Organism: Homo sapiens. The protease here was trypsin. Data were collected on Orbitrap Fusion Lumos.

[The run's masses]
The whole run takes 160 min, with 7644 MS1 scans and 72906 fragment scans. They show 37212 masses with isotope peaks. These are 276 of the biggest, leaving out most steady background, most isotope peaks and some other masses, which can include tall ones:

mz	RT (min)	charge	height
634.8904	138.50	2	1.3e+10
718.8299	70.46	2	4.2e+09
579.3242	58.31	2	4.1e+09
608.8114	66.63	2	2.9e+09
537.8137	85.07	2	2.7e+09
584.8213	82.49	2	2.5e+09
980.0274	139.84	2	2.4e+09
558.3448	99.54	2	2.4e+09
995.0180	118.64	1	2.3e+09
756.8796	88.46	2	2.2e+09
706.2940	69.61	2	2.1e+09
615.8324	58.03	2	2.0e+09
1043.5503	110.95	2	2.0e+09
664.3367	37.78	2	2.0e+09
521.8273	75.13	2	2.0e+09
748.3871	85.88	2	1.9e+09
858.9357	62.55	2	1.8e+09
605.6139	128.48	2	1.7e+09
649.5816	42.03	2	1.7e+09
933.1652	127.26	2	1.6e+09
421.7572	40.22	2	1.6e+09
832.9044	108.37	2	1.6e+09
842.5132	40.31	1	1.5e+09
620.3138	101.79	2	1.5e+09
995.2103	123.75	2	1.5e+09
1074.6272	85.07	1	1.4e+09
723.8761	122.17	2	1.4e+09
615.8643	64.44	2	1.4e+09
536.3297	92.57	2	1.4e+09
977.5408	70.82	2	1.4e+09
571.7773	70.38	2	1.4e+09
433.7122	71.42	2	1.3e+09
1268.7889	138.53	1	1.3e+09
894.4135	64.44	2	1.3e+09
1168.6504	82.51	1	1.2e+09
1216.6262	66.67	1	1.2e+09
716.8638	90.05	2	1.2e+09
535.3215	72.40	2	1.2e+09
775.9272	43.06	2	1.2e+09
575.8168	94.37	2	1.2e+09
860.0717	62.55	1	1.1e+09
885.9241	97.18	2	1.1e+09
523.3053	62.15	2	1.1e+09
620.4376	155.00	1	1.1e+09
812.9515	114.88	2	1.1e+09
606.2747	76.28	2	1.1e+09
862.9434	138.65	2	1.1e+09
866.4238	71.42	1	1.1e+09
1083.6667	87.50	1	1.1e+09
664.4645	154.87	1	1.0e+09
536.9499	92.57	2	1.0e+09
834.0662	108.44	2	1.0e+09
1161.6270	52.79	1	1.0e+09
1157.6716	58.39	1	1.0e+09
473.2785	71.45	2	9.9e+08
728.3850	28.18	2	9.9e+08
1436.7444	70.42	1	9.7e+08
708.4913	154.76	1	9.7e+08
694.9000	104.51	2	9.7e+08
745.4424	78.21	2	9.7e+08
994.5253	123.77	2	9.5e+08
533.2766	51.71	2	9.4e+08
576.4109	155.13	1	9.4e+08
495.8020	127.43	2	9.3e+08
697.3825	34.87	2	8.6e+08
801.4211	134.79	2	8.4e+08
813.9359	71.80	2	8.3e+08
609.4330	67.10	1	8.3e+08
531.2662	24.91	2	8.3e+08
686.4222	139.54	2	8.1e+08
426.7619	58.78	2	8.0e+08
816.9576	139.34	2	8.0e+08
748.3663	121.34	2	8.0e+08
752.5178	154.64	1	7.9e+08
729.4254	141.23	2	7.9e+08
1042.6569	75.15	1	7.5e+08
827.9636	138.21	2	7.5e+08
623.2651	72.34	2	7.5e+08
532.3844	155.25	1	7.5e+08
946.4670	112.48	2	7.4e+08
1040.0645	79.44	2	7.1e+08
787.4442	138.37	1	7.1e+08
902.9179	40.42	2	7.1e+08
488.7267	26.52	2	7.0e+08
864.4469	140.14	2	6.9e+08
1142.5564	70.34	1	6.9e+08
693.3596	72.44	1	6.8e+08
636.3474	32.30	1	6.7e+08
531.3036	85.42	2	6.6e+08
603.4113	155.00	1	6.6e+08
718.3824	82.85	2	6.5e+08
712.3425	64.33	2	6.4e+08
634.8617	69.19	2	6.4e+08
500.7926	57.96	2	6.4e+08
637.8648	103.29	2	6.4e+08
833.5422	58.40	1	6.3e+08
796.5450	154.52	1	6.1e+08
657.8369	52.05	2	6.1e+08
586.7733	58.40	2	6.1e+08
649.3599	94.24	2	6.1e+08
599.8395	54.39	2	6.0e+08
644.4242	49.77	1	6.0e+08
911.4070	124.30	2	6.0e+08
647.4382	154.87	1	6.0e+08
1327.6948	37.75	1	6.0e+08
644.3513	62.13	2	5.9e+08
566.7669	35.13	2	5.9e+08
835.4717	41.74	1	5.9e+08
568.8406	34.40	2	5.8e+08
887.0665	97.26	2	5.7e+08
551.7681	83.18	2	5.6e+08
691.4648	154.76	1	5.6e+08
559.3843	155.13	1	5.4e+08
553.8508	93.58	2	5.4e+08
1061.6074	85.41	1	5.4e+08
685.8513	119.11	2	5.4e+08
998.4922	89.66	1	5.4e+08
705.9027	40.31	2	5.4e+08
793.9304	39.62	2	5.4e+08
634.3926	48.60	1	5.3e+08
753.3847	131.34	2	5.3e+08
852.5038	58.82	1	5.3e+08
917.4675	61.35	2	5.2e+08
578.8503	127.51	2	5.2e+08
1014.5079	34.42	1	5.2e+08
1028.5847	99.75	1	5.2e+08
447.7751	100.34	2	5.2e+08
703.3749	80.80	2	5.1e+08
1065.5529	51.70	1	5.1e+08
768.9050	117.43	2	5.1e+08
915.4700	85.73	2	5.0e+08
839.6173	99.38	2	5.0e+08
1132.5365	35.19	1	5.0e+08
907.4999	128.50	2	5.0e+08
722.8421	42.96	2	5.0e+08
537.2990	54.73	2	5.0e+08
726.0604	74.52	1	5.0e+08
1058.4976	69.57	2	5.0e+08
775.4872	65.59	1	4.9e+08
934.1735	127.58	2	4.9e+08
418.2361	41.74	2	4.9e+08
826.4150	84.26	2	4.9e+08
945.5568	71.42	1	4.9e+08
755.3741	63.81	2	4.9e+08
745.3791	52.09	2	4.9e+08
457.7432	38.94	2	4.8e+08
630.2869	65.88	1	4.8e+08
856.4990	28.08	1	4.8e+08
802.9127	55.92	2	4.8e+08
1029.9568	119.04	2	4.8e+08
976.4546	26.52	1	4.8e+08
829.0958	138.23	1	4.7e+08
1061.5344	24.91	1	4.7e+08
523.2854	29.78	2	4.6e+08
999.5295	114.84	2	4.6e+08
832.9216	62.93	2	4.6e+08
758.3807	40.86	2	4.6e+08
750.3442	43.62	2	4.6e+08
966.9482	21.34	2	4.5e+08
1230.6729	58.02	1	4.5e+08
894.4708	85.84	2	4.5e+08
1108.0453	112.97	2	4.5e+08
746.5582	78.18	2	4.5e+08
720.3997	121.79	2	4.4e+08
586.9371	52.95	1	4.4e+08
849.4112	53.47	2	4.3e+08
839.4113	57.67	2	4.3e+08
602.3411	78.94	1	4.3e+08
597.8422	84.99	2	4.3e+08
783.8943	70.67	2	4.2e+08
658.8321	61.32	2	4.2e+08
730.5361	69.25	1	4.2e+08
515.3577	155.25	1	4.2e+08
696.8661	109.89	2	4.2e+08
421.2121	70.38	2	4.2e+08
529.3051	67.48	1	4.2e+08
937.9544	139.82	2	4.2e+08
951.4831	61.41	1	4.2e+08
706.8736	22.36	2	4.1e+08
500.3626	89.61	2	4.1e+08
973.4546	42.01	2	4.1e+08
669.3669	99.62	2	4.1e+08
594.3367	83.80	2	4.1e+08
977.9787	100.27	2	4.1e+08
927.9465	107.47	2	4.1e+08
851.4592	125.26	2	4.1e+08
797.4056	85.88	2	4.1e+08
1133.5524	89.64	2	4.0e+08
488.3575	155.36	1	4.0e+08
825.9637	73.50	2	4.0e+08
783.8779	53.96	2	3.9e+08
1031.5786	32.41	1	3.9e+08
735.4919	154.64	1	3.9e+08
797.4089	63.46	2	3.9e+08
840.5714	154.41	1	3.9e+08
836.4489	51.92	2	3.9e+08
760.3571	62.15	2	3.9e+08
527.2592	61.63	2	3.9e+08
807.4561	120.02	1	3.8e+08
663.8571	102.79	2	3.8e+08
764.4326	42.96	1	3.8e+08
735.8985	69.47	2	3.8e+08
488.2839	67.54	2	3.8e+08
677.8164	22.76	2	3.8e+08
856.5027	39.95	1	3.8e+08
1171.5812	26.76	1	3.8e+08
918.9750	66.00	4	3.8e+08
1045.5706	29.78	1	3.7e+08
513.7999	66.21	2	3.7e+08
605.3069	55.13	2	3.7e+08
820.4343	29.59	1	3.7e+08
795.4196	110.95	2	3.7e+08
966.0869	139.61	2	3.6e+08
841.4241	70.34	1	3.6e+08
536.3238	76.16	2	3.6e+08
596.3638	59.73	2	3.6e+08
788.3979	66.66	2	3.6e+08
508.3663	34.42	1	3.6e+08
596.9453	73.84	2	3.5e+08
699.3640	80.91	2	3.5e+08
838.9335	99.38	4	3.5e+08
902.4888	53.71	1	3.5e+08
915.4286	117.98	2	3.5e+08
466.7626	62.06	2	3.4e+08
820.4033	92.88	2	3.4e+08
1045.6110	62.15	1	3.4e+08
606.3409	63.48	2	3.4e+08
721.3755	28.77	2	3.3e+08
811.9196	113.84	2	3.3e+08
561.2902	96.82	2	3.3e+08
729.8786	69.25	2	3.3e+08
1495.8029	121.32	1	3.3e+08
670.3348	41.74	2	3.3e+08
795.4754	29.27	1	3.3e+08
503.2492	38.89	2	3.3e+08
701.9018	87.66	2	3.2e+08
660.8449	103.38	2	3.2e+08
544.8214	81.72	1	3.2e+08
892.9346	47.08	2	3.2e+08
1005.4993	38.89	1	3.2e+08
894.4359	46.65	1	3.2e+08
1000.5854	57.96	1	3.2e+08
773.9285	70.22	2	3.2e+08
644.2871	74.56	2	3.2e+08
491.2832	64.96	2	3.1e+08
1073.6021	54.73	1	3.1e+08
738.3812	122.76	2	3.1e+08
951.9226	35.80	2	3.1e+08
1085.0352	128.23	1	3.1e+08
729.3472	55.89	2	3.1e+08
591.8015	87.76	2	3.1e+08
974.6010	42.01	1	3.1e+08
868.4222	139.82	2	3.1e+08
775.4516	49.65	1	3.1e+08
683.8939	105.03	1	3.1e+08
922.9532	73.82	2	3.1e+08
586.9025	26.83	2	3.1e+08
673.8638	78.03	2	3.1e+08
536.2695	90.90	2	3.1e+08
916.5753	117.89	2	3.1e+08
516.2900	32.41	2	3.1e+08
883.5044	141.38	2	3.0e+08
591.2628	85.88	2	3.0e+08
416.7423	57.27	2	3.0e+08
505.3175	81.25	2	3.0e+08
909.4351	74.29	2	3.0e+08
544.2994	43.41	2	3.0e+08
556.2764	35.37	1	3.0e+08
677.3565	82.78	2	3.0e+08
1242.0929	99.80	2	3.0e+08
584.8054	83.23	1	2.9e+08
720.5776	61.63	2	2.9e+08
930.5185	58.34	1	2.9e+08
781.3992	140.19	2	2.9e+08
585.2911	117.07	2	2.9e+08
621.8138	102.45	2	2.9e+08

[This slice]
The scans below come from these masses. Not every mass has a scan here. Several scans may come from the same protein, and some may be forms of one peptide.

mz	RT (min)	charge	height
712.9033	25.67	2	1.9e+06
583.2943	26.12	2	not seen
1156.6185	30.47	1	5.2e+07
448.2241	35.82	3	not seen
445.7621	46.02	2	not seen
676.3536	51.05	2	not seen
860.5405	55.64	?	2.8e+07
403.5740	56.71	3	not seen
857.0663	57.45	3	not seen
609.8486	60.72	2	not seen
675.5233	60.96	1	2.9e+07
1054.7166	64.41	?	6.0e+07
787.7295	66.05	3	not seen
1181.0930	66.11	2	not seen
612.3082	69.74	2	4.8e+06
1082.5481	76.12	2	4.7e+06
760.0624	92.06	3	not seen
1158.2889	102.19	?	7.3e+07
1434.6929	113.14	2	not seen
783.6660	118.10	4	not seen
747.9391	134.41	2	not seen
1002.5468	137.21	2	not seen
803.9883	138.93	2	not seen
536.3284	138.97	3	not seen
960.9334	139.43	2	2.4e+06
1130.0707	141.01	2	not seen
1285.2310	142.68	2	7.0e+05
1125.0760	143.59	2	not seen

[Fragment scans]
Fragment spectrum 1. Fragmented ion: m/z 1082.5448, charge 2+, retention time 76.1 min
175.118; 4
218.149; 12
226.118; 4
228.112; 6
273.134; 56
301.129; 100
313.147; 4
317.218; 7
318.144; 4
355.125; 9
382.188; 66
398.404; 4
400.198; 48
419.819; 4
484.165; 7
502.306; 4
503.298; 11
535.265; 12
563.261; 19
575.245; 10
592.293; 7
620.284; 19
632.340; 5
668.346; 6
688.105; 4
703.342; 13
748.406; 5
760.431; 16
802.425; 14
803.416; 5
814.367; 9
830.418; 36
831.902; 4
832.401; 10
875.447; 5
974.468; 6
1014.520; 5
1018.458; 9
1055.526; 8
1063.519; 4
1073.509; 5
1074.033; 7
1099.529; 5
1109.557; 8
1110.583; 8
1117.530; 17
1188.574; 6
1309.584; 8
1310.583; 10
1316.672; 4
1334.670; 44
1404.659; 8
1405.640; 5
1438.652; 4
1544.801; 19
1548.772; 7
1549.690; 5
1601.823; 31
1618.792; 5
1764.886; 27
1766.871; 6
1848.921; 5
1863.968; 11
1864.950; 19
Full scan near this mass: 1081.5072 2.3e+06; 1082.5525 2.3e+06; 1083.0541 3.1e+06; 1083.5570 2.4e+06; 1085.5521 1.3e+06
Assignments: y2 at 218.149, int PQ at 226.118, a2 at 273.134, b2 at 301.129, y3 at 317.218, int YGP at 318.144, b3-H2O at 382.188, b3 at 400.198, y4 at 503.298, a4 at 535.265, b4 at 563.261, int PQSFD at 575.245, b5 at 620.284, y5 at 632.340, int PQSFDK at 703.342, y6 at 760.431, a7 at 802.425, b7 at 830.418, y7 at 875.447, b9 at 1055.526, prec-NH3++ at 1074.033, y9 at 1109.557, y11-H2O at 1316.672, y11 at 1334.670, b12 at 1404.659, y13 at 1544.801, y14 at 1601.823, y15 at 1764.886, y16 at 1863.968
Best candidate: HYVYGPLPQSFDKEWVAK, 0.99
Source protein: Cytochrome c oxidase subunit 4 isoform 1, mitochondrial (COX4I1, P13073)

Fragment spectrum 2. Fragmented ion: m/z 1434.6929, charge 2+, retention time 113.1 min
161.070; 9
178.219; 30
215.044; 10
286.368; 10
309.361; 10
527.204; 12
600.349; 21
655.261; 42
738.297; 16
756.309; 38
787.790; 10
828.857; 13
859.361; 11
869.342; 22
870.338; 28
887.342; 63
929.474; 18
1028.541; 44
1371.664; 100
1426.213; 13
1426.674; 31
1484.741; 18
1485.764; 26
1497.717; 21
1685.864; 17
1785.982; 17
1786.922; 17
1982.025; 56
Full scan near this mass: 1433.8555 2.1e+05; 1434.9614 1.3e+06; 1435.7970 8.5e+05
Assignments: b4 at 527.204, y6 at 600.349, b5 at 655.261, b6-H2O at 738.297, b6 at 756.309, b7-H2O at 869.342, b7-NH3 at 870.338, b7 at 887.342, y9 at 929.474, y10 at 1028.541, y13 at 1371.664, y14 at 1484.741, b13 at 1497.717, y19 at 1982.025
Best candidate: C[+57.0215]QTHQTMPVTSILPMDVSQNPLASGR, 0.90
Source protein: Visual pigment-like receptor peropsin (RRH, O14718)

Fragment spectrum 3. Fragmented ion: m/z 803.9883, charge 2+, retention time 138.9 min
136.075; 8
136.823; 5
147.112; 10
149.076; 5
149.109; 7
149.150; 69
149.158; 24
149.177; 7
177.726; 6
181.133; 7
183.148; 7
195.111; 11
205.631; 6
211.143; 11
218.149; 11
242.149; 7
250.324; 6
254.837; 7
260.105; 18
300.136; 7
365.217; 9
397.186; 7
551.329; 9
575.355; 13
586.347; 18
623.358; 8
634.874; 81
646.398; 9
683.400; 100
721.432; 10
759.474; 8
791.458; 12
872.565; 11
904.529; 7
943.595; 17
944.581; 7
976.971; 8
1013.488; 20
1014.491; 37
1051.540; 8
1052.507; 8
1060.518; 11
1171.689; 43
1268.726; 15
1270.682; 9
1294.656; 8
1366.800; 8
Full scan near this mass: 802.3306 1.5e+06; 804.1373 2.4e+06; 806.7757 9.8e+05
Assignments: y1 at 147.112, int IP-CO at 183.148, int PP at 195.111, int IP at 211.143, y2 at 218.149, int PMA at 300.136, y3 at 365.217, y5 at 575.355, y11++ at 586.347, int PPMAII at 623.358, y12++ at 634.874, y13++ at 683.400, y7 at 759.474, y8 at 872.565, y9 at 943.595, y11 at 1171.689
Best candidate: KIPPPMAIIAPLFAK, 0.99
Source protein: Visual pigment-like receptor peropsin (RRH, O14718)

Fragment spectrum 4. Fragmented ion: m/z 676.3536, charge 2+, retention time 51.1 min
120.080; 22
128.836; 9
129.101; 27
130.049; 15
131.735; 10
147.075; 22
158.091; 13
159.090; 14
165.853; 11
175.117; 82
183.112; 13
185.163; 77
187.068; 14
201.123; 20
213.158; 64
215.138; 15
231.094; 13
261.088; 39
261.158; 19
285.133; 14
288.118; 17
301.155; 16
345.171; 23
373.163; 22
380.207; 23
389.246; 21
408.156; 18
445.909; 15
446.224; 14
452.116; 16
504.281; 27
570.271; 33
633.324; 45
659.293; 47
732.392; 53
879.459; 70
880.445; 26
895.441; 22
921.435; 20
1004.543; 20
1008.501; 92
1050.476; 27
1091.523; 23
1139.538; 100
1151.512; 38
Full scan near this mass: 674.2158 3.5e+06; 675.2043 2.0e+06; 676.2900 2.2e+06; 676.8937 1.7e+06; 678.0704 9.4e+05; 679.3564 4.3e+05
Assignments: imm(F) at 120.080, y1-H2O at 129.101, a2 at 185.163, b2 at 213.158, int ME at 261.088, int MEF at 408.156, y4 at 504.281, y9++ at 570.271, y5 at 633.324, y6 at 732.392, y7 at 879.459, y8 at 1008.501, y9 at 1139.538
Best candidate: VLMEFVENSRK, 0.99
Source protein: Choline transporter-like protein 1 (SLC44A1, Q8WWI5)

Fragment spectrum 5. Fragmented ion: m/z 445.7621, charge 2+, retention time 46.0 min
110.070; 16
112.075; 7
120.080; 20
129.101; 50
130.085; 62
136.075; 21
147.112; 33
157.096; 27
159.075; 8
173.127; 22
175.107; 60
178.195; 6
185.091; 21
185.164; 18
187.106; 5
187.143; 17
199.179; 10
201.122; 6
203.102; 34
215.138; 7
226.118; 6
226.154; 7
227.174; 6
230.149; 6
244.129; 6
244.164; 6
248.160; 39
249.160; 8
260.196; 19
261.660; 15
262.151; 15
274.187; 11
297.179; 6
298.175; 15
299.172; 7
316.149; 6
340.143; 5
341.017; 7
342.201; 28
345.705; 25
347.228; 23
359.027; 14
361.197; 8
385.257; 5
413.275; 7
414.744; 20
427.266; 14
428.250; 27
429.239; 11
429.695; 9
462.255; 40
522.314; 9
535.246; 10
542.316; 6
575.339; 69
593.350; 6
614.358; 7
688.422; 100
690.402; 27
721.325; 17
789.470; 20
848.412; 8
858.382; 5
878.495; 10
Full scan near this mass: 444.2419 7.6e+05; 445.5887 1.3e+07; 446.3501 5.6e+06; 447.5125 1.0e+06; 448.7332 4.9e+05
Assignments: y1-H2O at 129.101, y1-NH3 at 130.085, y1 at 147.112, a2 at 175.107, b2-H2O at 185.091, b2 at 203.102, y2 at 260.196, b3-H2O at 298.175, int VES at 316.149, int LVE at 342.201, y3 at 347.228, y5 at 575.339, y6 at 688.422, y7 at 789.470
Best candidate: TTLVESLK, 0.99
Source protein: Death-associated protein kinase 1 (DAPK1, P53355)

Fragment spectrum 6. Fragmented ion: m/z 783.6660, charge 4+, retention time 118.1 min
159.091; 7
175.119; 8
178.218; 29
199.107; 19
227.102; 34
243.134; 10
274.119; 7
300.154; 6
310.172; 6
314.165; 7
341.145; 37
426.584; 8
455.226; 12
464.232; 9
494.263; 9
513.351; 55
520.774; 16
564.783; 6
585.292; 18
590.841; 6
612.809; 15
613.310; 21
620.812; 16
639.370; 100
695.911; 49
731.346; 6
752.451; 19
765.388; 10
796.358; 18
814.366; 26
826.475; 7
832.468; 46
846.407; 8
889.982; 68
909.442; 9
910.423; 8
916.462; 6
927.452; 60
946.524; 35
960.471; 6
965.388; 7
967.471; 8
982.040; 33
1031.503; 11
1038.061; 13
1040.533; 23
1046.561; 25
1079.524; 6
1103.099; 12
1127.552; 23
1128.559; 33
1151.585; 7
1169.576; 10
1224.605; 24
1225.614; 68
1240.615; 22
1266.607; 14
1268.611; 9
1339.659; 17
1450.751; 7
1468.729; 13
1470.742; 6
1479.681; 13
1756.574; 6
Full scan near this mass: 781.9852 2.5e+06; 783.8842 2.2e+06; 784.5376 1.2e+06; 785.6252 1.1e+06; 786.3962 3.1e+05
Assignments: y1 at 175.119, int PT at 199.107, int LE at 243.134, int ALD at 300.154, y11+++ at 426.584, b10-H2O++ at 455.226, b10++ at 464.232, y4 at 513.351, b11++ at 520.774, b12++ at 585.292, y10++ at 590.841, b13++ at 620.812, y11++ at 639.370, y12++ at 695.911, y13++ at 752.451, b9-H2O at 796.358, b9 at 814.366, y7 at 826.475, y14++ at 832.468, y15++ at 889.982, b10-H2O at 909.442, b10-NH3 at 910.423, b26+++ at 916.462, b10 at 927.452, y16++ at 946.524, y17++ at 982.040, y18-NH3++ at 1038.061, b11 at 1040.533, y18++ at 1046.561, y19++ at 1103.099, b12 at 1169.576, b13 at 1240.615, b15 at 1468.729, b28-NH3++ at 1470.742
Best candidate: KD[-18.0106]GNASGTTLLEALDC[+57.0215]ILPPTRPTDKPLR, 0.30 or KDGNASGTT[-18.0106]LLEALDC[+57.0215]ILPPTRPTDKPLR, 0.20 or KDGNASGT[-18.0106]TLLEALDC[+57.0215]ILPPTRPTDKPLR, 0.20 or KDGNAS[-18.0106]GTTLLEALDC[+57.0215]ILPPTRPTDKPLR, 0.15
The site of the modification is ambiguous.
Source protein: Elongation factor 1-alpha 1 (EEF1A1, P68104) (or a close relative)

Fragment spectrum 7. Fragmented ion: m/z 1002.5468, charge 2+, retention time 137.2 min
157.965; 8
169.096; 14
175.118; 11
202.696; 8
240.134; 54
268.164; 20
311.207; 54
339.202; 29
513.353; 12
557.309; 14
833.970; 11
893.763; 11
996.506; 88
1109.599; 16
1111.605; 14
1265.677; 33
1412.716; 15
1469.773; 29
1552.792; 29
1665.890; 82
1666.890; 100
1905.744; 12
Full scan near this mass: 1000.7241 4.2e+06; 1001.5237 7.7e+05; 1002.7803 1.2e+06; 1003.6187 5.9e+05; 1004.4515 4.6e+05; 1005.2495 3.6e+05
Assignments: b2 at 169.096, y1 at 175.118, b3 at 240.134, int PAV at 268.164, a4 at 311.207, b4 at 339.202, int PVGFGV at 557.309, y10 at 996.506, y11 at 1109.599, y13 at 1265.677, y15 at 1469.773, y17 at 1665.890, y17 isotope at 1666.890
Best candidate: APAVPVGFGVIPEGLVGPGDR, 0.90
Source protein: EMILIN-3 (EMILIN3, Q9NT22)

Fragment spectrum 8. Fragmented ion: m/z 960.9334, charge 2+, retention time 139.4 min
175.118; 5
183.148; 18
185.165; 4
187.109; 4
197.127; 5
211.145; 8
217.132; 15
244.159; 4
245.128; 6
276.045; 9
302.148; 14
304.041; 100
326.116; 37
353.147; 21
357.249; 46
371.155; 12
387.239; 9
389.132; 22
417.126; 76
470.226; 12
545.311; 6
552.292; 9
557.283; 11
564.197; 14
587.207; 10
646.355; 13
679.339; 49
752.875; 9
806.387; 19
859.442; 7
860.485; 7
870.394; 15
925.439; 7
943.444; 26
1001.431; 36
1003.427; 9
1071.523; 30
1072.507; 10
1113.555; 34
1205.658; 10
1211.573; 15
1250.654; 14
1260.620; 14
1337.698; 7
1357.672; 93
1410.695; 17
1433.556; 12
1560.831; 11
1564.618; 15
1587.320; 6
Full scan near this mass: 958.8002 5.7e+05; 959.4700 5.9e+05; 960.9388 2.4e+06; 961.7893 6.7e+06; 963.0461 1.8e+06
Assignments: int PI-CO at 183.148, int PI at 211.145, int FP-CO at 217.132, int FP at 245.128, a2 at 276.045, int PFG at 302.148, b2 at 304.041, y3 at 357.249, a3 at 389.132, b3 at 417.126, y5 at 545.311, int PFGLH at 552.292, y10++ at 557.283, b4 at 564.197, y6 at 646.355, y12++ at 679.339, y13++ at 752.875, y7 at 806.387, y8-H2O at 925.439, y8 at 943.444, y10 at 1113.555, y11 at 1260.620, y12 at 1357.672, b13 at 1564.618
Best candidate: C[+39.9949]C[+57.0215]LFPFGLHC[+57.0215]TGMPIK, 0.90
Source protein: Leucine--tRNA ligase, cytoplasmic (LARS1, Q9P2J5)

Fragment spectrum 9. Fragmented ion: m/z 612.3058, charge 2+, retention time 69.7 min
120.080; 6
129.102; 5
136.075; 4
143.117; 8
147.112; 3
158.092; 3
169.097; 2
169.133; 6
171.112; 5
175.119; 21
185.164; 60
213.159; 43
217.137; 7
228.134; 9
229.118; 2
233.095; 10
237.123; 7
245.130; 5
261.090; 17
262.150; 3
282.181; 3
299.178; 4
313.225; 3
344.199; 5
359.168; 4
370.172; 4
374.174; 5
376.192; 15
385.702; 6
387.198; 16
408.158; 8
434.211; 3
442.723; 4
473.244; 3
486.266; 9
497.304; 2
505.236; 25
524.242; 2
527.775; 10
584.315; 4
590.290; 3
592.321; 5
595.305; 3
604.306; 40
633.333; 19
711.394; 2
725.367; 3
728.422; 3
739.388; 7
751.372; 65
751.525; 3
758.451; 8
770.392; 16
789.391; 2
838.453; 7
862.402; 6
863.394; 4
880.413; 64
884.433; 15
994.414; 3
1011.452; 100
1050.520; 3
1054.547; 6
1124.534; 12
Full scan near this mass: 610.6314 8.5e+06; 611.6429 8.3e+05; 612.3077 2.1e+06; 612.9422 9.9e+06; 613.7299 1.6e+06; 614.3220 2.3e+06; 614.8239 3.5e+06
Relative to scan 4, the neutral mass is about 128.10 Da lighter. Shared peaks include that scan's b2. Moved by the same mass: scan 4's y4 to 376.192 (y3 here), y5 to 505.236 (y4 here), y6 to 604.306 (y5 here), y7 to 751.372 (y6 here), y8 to 880.413 (y7 here).
Assignments: imm(F) at 120.080, y1-NH3 at 158.092, y1 at 175.119, a2 at 185.164, b2 at 213.159, int LM-CO at 217.137, int VE at 229.118, int ME-CO at 233.095, int LM at 245.130, int ME at 261.090, y2 at 262.150, b3 at 344.199, y3-NH3 at 359.168, int LME at 374.174, y3 at 376.192, int MEF at 408.158, b4 at 473.244, y4 at 505.236, y5 at 604.306, y6 at 751.372, y7-H2O at 862.402, y7-NH3 at 863.394, y7 at 880.413, y8 at 1011.452, y9 at 1124.534
Best candidate: VLMEFVENSR, 0.99
Source protein: Choline transporter-like protein 1 (SLC44A1, Q8WWI5)

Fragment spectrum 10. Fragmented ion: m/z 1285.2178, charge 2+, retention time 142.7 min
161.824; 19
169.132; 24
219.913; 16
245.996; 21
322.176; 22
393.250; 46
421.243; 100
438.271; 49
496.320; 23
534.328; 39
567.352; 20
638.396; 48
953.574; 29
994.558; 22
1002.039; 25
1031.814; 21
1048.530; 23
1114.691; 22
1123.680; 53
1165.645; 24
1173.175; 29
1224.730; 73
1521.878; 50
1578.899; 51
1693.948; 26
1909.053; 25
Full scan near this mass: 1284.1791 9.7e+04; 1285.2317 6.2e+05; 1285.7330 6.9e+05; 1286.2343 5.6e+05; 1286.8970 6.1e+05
Assignments: b3 at 322.176, a4 at 393.250, b4 at 421.243, int PVLQ at 438.271, y4 at 496.320, b5 at 534.328, y5 at 567.352, y6 at 638.396, y9 at 953.574, b10 at 1048.530, y11 at 1123.680, y23++ at 1173.175, y12 at 1224.730, y15 at 1521.878, y16 at 1578.899
Best candidate: [-17.0265]-QIPVLQTNNGPSLTGLTTIAAHLVK, 0.99
Source protein: Eukaryotic translation elongation factor 1 epsilon-1 (EEF1E1, O43324)

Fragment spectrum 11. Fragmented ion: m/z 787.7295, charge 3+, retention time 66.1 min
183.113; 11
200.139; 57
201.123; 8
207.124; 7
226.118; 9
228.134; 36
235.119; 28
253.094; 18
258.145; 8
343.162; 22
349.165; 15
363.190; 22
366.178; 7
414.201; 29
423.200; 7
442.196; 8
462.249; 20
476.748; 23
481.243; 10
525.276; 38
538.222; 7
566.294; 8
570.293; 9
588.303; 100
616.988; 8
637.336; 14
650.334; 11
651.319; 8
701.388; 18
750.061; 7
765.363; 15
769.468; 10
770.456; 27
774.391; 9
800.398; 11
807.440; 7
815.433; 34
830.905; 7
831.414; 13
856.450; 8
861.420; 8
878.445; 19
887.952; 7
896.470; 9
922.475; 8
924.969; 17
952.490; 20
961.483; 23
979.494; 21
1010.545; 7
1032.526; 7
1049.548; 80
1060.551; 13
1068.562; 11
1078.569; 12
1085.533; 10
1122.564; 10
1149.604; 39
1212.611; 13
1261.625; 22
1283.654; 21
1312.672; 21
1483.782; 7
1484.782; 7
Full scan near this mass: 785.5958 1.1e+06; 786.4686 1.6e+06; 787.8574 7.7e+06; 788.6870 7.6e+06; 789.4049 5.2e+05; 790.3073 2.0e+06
Assignments: int TV-H2O at 183.113, a2 at 200.139, int TV at 201.123, int PH-CO at 207.124, b2 at 228.134, int PH at 235.119, int HD at 253.094, y2-H2O at 258.145, b3 at 343.162, int PHN at 349.165, y3 at 363.190, int HDI at 366.178, b4 at 414.201, int DAVH at 423.200, int PQSE at 442.196, int PHNI at 462.249, y8++ at 476.748, b9-H2O++ at 481.243, y9++ at 525.276, b11-H2O++ at 566.294, y5-H2O at 570.293, y5 at 588.303, b6 at 650.334, y6 at 701.388, b7 at 765.363, y7 at 815.433, b15++ at 830.905, b15++ isotope at 831.414, y15++ at 856.450, b8-NH3 at 861.420, b8 at 878.445, y16++ at 924.969, y8 at 952.490, b9-H2O at 961.483, b9 at 979.494, y9-NH3 at 1032.526, y9 at 1049.548, b10-H2O at 1060.551, b10 at 1078.569, b11 at 1149.604, y10 at 1212.611, y11 at 1283.654, b12 at 1312.672, y13 at 1483.782, y13 isotope at 1484.782
Best candidate: NLDAVHDITVAYPHNIPQSEK, 0.99
Source protein: Lysocardiolipin acyltransferase 1 (LCLAT1, Q6UWP7)

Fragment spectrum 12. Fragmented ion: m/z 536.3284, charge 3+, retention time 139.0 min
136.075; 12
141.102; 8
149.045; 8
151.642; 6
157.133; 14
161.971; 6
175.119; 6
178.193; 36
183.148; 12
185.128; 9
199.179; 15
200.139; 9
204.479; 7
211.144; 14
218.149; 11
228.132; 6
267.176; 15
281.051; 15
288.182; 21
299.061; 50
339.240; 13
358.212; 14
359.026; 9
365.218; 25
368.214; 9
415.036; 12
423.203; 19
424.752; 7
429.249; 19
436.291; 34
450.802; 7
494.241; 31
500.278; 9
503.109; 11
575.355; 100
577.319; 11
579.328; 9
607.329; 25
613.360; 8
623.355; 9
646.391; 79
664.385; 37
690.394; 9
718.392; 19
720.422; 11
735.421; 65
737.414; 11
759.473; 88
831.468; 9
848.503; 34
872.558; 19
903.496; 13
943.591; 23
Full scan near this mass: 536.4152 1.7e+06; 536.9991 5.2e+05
Same neutral mass as scan 3, in a different charge state and at about the same time. Shared peaks include scan 3's y2, y3, y5, y7, y8 and y9.
Assignments: int AI-CO at 157.133, int IP-CO at 183.148, int AI at 185.128, y2-H2O at 200.139, int IP at 211.144, y2 at 218.149, b5++ at 267.176, y5++ at 288.182, b3 at 339.240, int PLF at 358.212, y3 at 365.218, b7++ at 368.214, int PPPM at 423.203, b8++ at 424.752, int MAII at 429.249, b4 at 436.291, int PPPMA at 494.241, y5 at 575.355, int PPPMAI at 607.329, int PPMAII at 623.355, y6 at 646.391, b6 at 664.385, b7-NH3 at 718.392, b7 at 735.421, y7 at 759.473, b8-NH3 at 831.468, b8 at 848.503, y8 at 872.558, y9 at 943.591
Best candidate: KIPPPMAIIAPLFAK, 0.99
Source protein: Visual pigment-like receptor peropsin (RRH, O14718)

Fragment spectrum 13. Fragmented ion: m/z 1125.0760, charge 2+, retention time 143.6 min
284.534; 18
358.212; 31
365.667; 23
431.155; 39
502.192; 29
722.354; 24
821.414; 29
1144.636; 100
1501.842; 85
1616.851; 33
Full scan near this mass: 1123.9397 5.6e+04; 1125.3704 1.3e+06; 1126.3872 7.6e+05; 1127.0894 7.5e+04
Assignments: y3 at 358.212, b4-H2O at 431.155, b5-H2O at 502.192, y6 at 722.354, y7 at 821.414, y10 at 1144.636, y13 at 1501.842, y14 at 1616.851
Best candidate: EGFDALDPFIPILVSNYNPK, 0.90
Source protein: Small ribosomal subunit protein mS29 (DAP3, P51398)

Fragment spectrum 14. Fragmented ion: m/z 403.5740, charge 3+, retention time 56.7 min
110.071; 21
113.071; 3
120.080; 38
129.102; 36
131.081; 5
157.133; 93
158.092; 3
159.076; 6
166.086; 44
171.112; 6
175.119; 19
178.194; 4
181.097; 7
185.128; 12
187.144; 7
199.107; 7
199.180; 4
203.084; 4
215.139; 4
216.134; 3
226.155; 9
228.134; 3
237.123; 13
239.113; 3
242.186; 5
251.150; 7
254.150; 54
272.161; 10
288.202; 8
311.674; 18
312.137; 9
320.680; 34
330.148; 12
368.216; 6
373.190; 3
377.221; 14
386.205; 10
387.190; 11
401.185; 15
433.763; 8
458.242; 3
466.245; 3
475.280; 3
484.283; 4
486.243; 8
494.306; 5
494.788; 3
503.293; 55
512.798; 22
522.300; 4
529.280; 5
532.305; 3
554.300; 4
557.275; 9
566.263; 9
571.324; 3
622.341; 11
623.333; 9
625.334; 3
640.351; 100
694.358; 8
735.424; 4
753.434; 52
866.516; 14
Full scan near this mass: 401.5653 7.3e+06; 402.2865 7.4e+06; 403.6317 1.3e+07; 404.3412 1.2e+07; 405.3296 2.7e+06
Assignments: imm(H) at 110.071, int GT-CO at 131.081, a2 at 157.133, y1-NH3 at 158.092, int GT at 159.076, int LG at 171.112, y1 at 175.119, b2 at 185.128, int TL-CO at 187.144, int TL at 215.139, int NL at 228.134, int HT at 239.113, int LH at 251.150, int LGT-H2O at 254.150, int LGT at 272.161, y2 at 288.202, y5-H2O++ at 311.674, y5++ at 320.680, y6-H2O++ at 368.216, y6++ at 377.221, y7++ at 433.763, y8-H2O++ at 475.280, y8++ at 484.283, y4 at 503.293, y9++ at 512.798, y5-H2O at 622.341, y5 at 640.351, y6-H2O at 735.424, y6 at 753.434, y7 at 866.516
Best candidate: ALGTLLHTNLR, 0.99
Source protein: Neurogenic locus notch homolog protein 2 (NOTCH2, Q04721)

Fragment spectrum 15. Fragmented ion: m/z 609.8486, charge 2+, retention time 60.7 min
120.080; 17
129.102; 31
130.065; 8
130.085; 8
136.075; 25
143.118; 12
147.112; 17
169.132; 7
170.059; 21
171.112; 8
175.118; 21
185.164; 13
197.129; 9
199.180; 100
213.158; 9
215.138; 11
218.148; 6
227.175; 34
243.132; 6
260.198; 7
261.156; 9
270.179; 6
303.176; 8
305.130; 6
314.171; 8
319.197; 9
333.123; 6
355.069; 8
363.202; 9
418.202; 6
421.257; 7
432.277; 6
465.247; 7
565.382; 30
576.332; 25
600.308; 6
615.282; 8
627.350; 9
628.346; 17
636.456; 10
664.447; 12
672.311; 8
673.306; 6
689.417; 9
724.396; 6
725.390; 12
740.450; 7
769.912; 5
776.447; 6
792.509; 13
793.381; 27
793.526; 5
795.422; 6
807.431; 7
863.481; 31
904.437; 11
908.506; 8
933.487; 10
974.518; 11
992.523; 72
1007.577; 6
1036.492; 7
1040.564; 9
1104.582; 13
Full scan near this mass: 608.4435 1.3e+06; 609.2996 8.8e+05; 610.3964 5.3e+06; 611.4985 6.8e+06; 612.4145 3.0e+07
Assignments: y1-H2O at 129.102, y1-NH3 at 130.085, y1 at 147.112, a2 at 199.180, b2 at 227.175, y3 at 319.197, y4 at 432.277, y6 at 576.332, y7 at 689.417, y8 at 776.447, y9 at 863.481, y10-H2O at 974.518, y10 at 992.523
Best candidate: LIESSLGSIATK, 0.99
Source protein: Phosphatidylinositol 4-phosphate 3-kinase C2 domain-containing subunit alpha (PIK3C2A, O00443)

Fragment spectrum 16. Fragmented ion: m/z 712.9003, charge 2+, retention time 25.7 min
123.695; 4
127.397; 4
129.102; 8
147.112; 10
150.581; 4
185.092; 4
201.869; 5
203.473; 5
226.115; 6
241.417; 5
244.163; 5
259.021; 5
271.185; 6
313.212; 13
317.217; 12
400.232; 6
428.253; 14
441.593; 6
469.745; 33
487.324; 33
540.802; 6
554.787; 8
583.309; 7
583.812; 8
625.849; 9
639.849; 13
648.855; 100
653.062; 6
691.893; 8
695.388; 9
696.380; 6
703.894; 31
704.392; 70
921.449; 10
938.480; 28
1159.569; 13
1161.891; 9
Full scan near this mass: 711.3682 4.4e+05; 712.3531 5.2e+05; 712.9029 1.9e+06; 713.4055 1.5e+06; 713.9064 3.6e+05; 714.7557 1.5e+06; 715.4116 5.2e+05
Assignments: y1-H2O at 129.102, y1 at 147.112, b2 at 313.212, y3 at 317.217, b8++ at 469.745, y5 at 487.324, b10++ at 554.787, b11++ at 583.309, b11++ isotope at 583.812, y12-H2O++ at 625.849, b12++ at 639.849, b6 at 695.388, prec-H2O++ at 703.894, prec-NH3++ at 704.392, b8-NH3 at 921.449, b8 at 938.480
Best candidate: RREPVGQDAVGLK, 0.99
Source protein: Neurogenic locus notch homolog protein 2 (NOTCH2, Q04721)

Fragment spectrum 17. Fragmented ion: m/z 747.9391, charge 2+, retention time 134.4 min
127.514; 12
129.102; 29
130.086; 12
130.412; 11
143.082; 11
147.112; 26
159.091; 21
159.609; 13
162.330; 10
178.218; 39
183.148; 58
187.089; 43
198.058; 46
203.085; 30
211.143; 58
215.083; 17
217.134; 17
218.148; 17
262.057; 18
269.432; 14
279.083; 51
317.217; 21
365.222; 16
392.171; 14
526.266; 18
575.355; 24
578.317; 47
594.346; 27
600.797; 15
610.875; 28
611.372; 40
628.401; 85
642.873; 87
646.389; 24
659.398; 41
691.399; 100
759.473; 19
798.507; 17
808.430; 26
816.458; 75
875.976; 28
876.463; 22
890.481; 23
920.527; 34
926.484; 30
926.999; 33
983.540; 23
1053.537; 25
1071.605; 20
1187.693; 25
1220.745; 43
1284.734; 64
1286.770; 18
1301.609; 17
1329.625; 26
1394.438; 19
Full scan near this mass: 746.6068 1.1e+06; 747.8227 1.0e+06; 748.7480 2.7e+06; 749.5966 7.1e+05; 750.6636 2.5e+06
Against scan 3, this peptide measures about 112.10 Da lighter. Shared peaks include scan 3's y1, y2, y3, y5 and y7.
Assignments: y1-H2O at 129.102, y1-NH3 at 130.086, y1 at 147.112, a2 at 183.148, b2 at 211.143, y2 at 218.148, y3 at 365.222, int PPM[+15.9949]AI at 526.266, y5 at 575.355, y11++ at 594.346, y12-CH4SO++ at 610.875, y12-CH4SO++ isotope at 611.372, y12++ at 642.873, y6 at 646.389, y13-CH4SO++ at 659.398, y13++ at 691.399, y7 at 759.473, b9 at 920.527, y11 at 1187.693, y12-CH4SO at 1220.745, y12 at 1284.734
Best candidate: IPPPM[+15.9949]AIIAPLFAK, 0.99
Source protein: Visual pigment-like receptor peropsin (RRH, O14718)

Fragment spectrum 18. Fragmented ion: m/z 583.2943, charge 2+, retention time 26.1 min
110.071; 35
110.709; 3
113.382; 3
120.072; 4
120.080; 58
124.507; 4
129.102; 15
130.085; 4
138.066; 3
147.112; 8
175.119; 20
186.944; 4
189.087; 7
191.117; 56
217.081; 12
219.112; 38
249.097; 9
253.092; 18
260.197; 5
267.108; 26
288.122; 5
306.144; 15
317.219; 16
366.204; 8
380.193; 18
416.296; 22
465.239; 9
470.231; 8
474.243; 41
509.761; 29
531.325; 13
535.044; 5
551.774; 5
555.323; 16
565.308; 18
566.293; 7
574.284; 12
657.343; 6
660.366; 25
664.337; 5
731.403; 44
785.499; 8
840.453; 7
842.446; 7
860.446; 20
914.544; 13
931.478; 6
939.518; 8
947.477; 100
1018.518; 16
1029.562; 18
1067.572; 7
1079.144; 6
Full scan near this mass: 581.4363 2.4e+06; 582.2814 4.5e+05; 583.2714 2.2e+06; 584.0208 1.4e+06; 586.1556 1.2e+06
Assignments: imm(F) at 120.080, y1 at 175.119, int SE-CO at 189.087, a2 at 191.117, int SE at 217.081, b2 at 219.112, b3 at 306.144, y6++ at 366.204, y3 at 416.296, y8-H2O++ at 465.239, y8++ at 474.243, y9++ at 509.761, y4 at 531.325, prec-H2O++ at 574.284, y5 at 660.366, y6 at 731.403, y7 at 860.446, y8 at 947.477, y9 at 1018.518
Best candidate: FASEAEDKIR, 0.99
Source protein: Leucine--tRNA ligase, cytoplasmic (LARS1, Q9P2J5)

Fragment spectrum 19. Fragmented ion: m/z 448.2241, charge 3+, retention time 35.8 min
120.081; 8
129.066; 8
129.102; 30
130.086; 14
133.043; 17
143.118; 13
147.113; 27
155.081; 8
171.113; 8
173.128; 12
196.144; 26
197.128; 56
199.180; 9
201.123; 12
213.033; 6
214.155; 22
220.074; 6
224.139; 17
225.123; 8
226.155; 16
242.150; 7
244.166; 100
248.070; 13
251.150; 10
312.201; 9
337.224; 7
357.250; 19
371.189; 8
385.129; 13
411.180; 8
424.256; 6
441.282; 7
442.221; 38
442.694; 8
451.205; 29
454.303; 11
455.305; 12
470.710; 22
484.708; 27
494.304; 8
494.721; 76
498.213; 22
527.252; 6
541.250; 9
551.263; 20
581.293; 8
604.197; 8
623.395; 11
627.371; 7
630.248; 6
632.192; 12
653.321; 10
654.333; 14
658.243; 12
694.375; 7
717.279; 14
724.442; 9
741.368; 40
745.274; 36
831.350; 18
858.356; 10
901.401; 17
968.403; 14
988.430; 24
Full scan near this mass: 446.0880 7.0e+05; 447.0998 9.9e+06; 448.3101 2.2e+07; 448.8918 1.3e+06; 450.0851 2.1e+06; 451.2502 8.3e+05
Assignments: y1-H2O at 129.102, y1-NH3 at 130.086, imm(C(cam)) at 133.043, y1 at 147.113, int LS-CO at 173.128, int LS at 201.123, a2 at 214.155, int SC[+57.0215]-CO at 220.074, b2-H2O at 224.139, b2-NH3 at 225.123, y2-H2O at 226.155, b2 at 242.150, y2 at 244.166, int SC[+57.0215] at 248.070, int HL at 251.150, b3-H2O at 337.224, y3 at 357.250, y6++ at 371.189, int SC[+57.0215]H at 385.129, int C[+57.0215]HL at 411.180, b4-H2O at 424.256, prec-H2O+++ at 442.221, y7-NH3++ at 442.694, y7++ at 451.205, b8-H2O++ at 484.708, y4 at 494.304, y8++ at 494.721, int SC[+57.0215]HL at 498.213, b9-H2O++ at 541.250, y9++ at 551.263, y5 at 654.333, y6 at 741.368, b7-H2O at 831.350, y7 at 901.401, b8-H2O at 968.403, y8 at 988.430
Best candidate: QLLSC[+57.0215]SC[+57.0215]HLPK, 0.99
Source protein: Zinc transporter ZIP12 (SLC39A12, Q504Y0)

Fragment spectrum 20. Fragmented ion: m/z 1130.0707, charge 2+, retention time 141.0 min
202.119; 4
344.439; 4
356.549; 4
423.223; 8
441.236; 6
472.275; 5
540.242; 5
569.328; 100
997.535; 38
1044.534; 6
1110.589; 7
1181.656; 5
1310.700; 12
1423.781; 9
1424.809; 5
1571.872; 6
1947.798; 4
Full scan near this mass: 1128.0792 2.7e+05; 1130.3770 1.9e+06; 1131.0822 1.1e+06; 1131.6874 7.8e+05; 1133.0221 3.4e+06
Assignments: int PPEV at 423.223, y4 at 472.275, b7-H2O at 540.242, y5 at 569.328, y9 at 997.535, y11 at 1181.656, y12 at 1310.700, y13 at 1423.781
Best candidate: GTEAAGAMFLEAIPMSIPPEVK, 0.90
Source protein: Alpha-1-antitrypsin (SERPINA1, P01009)

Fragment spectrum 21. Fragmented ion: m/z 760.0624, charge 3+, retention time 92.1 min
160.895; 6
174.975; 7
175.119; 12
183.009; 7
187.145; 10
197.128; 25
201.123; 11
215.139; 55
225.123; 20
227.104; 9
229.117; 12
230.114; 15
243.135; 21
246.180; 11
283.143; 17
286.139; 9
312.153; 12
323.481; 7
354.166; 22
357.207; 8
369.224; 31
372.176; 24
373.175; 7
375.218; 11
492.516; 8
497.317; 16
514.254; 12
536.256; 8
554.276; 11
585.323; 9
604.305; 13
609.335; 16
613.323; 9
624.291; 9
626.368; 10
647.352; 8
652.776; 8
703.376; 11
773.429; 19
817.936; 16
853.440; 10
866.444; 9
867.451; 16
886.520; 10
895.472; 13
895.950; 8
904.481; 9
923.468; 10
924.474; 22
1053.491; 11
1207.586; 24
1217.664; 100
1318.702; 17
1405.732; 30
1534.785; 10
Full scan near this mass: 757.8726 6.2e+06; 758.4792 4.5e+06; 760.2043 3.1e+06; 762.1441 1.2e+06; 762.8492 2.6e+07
Assignments: y1 at 175.119, int VT at 201.123, a2 at 215.139, b2-H2O at 225.123, int EV at 229.117, int TQ at 230.114, b2 at 243.135, int STP at 286.139, b3-H2O at 354.166, y3 at 369.224, b3 at 372.176, y4 at 497.317, b5-H2O at 554.276, y10++ at 609.335, y5 at 626.368, y12++ at 703.376, y6 at 773.429, y14++ at 817.936, y15++ at 853.440, y7 at 886.520, y16-NH3++ at 895.472, y10 at 1217.664, y11 at 1318.702, y12 at 1405.732
Best candidate: EIEVTATQSTPSFLFEKPPR at M+1, 0.90
Source protein: Isoform 3 of Microtubule-associated protein 4 (MAP4, P27816-3)

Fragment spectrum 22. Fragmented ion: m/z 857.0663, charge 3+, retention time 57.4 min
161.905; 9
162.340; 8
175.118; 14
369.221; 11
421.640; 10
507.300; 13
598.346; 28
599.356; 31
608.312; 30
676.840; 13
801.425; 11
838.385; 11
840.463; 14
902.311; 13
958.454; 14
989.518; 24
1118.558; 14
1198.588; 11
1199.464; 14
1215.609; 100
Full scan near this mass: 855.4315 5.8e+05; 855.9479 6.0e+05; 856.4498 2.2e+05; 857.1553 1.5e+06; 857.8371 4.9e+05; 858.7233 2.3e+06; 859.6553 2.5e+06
Assignments: y1 at 175.118, y11++ at 608.312, y12++ at 676.840, b9 at 902.311, y9 at 989.518, y10 at 1118.558, y11-NH3 at 1198.588, b12-H2O at 1199.464, y11 at 1215.609
Best candidate: GGDDGDHFTITTHPESNQGILTTR, 0.90
Source protein: Cadherin-3 (CDH3, P22223)

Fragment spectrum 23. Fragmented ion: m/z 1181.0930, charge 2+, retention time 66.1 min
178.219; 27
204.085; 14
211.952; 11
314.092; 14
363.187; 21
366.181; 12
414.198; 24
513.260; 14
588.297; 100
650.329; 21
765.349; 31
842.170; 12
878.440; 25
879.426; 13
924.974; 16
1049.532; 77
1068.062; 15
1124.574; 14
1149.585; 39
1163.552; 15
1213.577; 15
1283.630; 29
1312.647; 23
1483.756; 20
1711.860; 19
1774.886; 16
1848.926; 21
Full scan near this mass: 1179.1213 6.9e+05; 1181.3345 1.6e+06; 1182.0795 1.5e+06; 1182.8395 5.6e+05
The same neutral mass as scan 11, at another charge and at about the same time. The peaks in common include that scan's b11, b12, y3, y5, y9, y11, y13 and y16++.
Assignments: y3 at 363.187, b4 at 414.198, b5 at 513.260, y5 at 588.297, b6 at 650.329, b7 at 765.349, b8 at 878.440, y16++ at 924.974, y9 at 1049.532, b11 at 1149.585, y11 at 1283.630, b12 at 1312.647, y13 at 1483.756, y15 at 1711.860, y16 at 1848.926
Best candidate: NLDAVHDITVAYPHNIPQSEK, 0.99
Source protein: Lysocardiolipin acyltransferase 1 (LCLAT1, Q6UWP7)

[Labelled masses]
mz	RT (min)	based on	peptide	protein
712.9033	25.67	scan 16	RREPVGQDAVGLK	NOTCH2
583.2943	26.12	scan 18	FASEAEDKIR	LARS1
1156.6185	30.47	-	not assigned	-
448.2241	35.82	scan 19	QLLSC[+57.0215]SC[+57.0215]HLPK	SLC39A12
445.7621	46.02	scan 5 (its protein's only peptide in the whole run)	TTLVESLK	DAPK1 (rests on one peptide)
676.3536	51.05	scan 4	VLMEFVENSRK	SLC44A1
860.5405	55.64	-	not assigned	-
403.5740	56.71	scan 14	ALGTLLHTNLR	NOTCH2
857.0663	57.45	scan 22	GGDDGDHFTITTHPESNQGILTTR	CDH3
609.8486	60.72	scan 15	LIESSLGSIATK	PIK3C2A
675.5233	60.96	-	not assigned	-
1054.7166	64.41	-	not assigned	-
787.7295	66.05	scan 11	NLDAVHDITVAYPHNIPQSEK	LCLAT1
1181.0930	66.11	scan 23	NLDAVHDITVAYPHNIPQSEK	LCLAT1
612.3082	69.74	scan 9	VLMEFVENSR	SLC44A1
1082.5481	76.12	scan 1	HYVYGPLPQSFDKEWVAK	COX4I1
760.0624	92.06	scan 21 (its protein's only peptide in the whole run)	EIEVTATQSTPSFLFEKPPR at M+1	MAP4 (rests on one peptide)
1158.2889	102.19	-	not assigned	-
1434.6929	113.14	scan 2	C[+57.0215]QTHQTMPVTSILPMDVSQNPLASGR	RRH
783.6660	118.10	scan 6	KD[-18.0106]GNASGTTLLEALDC[+57.0215]ILPPTRPTDKPLR (site uncertain)	EEF1A1 (or a close relative)
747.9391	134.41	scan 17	IPPPM[+15.9949]AIIAPLFAK	RRH
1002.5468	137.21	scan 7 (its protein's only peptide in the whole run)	APAVPVGFGVIPEGLVGPGDR	EMILIN3 (rests on one peptide)
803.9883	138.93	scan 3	KIPPPMAIIAPLFAK	RRH
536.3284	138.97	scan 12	KIPPPMAIIAPLFAK	RRH
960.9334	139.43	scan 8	C[+39.9949]C[+57.0215]LFPFGLHC[+57.0215]TGMPIK	LARS1
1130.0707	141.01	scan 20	GTEAAGAMFLEAIPMSIPPEVK	SERPINA1
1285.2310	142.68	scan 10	[-17.0265]-QIPVLQTNNGPSLTGLTTIAAHLVK	EEF1E1
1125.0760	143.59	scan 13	EGFDALDPFIPILVSNYNPK	DAP3

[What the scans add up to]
- Scans 2, 3, 12 and 17: 3 peptides of Visual pigment-like receptor peropsin (RRH, O14718). These scans cover residues 270-284 and 311-336 of its 337 residues.
- Scans 4 and 9: 2 peptides of Choline transporter-like protein 1 (SLC44A1, Q8WWI5). These scans cover residues 621-631 of its 657 residues.
- Scans 8 and 18: 2 peptides of Leucine--tRNA ligase, cytoplasmic (LARS1, Q9P2J5). These scans cover residues 83-98 and 1040-1049 of its 1176 residues.
- Scans 14 and 16: 2 peptides of Neurogenic locus notch homolog protein 2 (NOTCH2, Q04721). These scans cover residues 1568-1578 and 1726-1738 of its 2471 residues.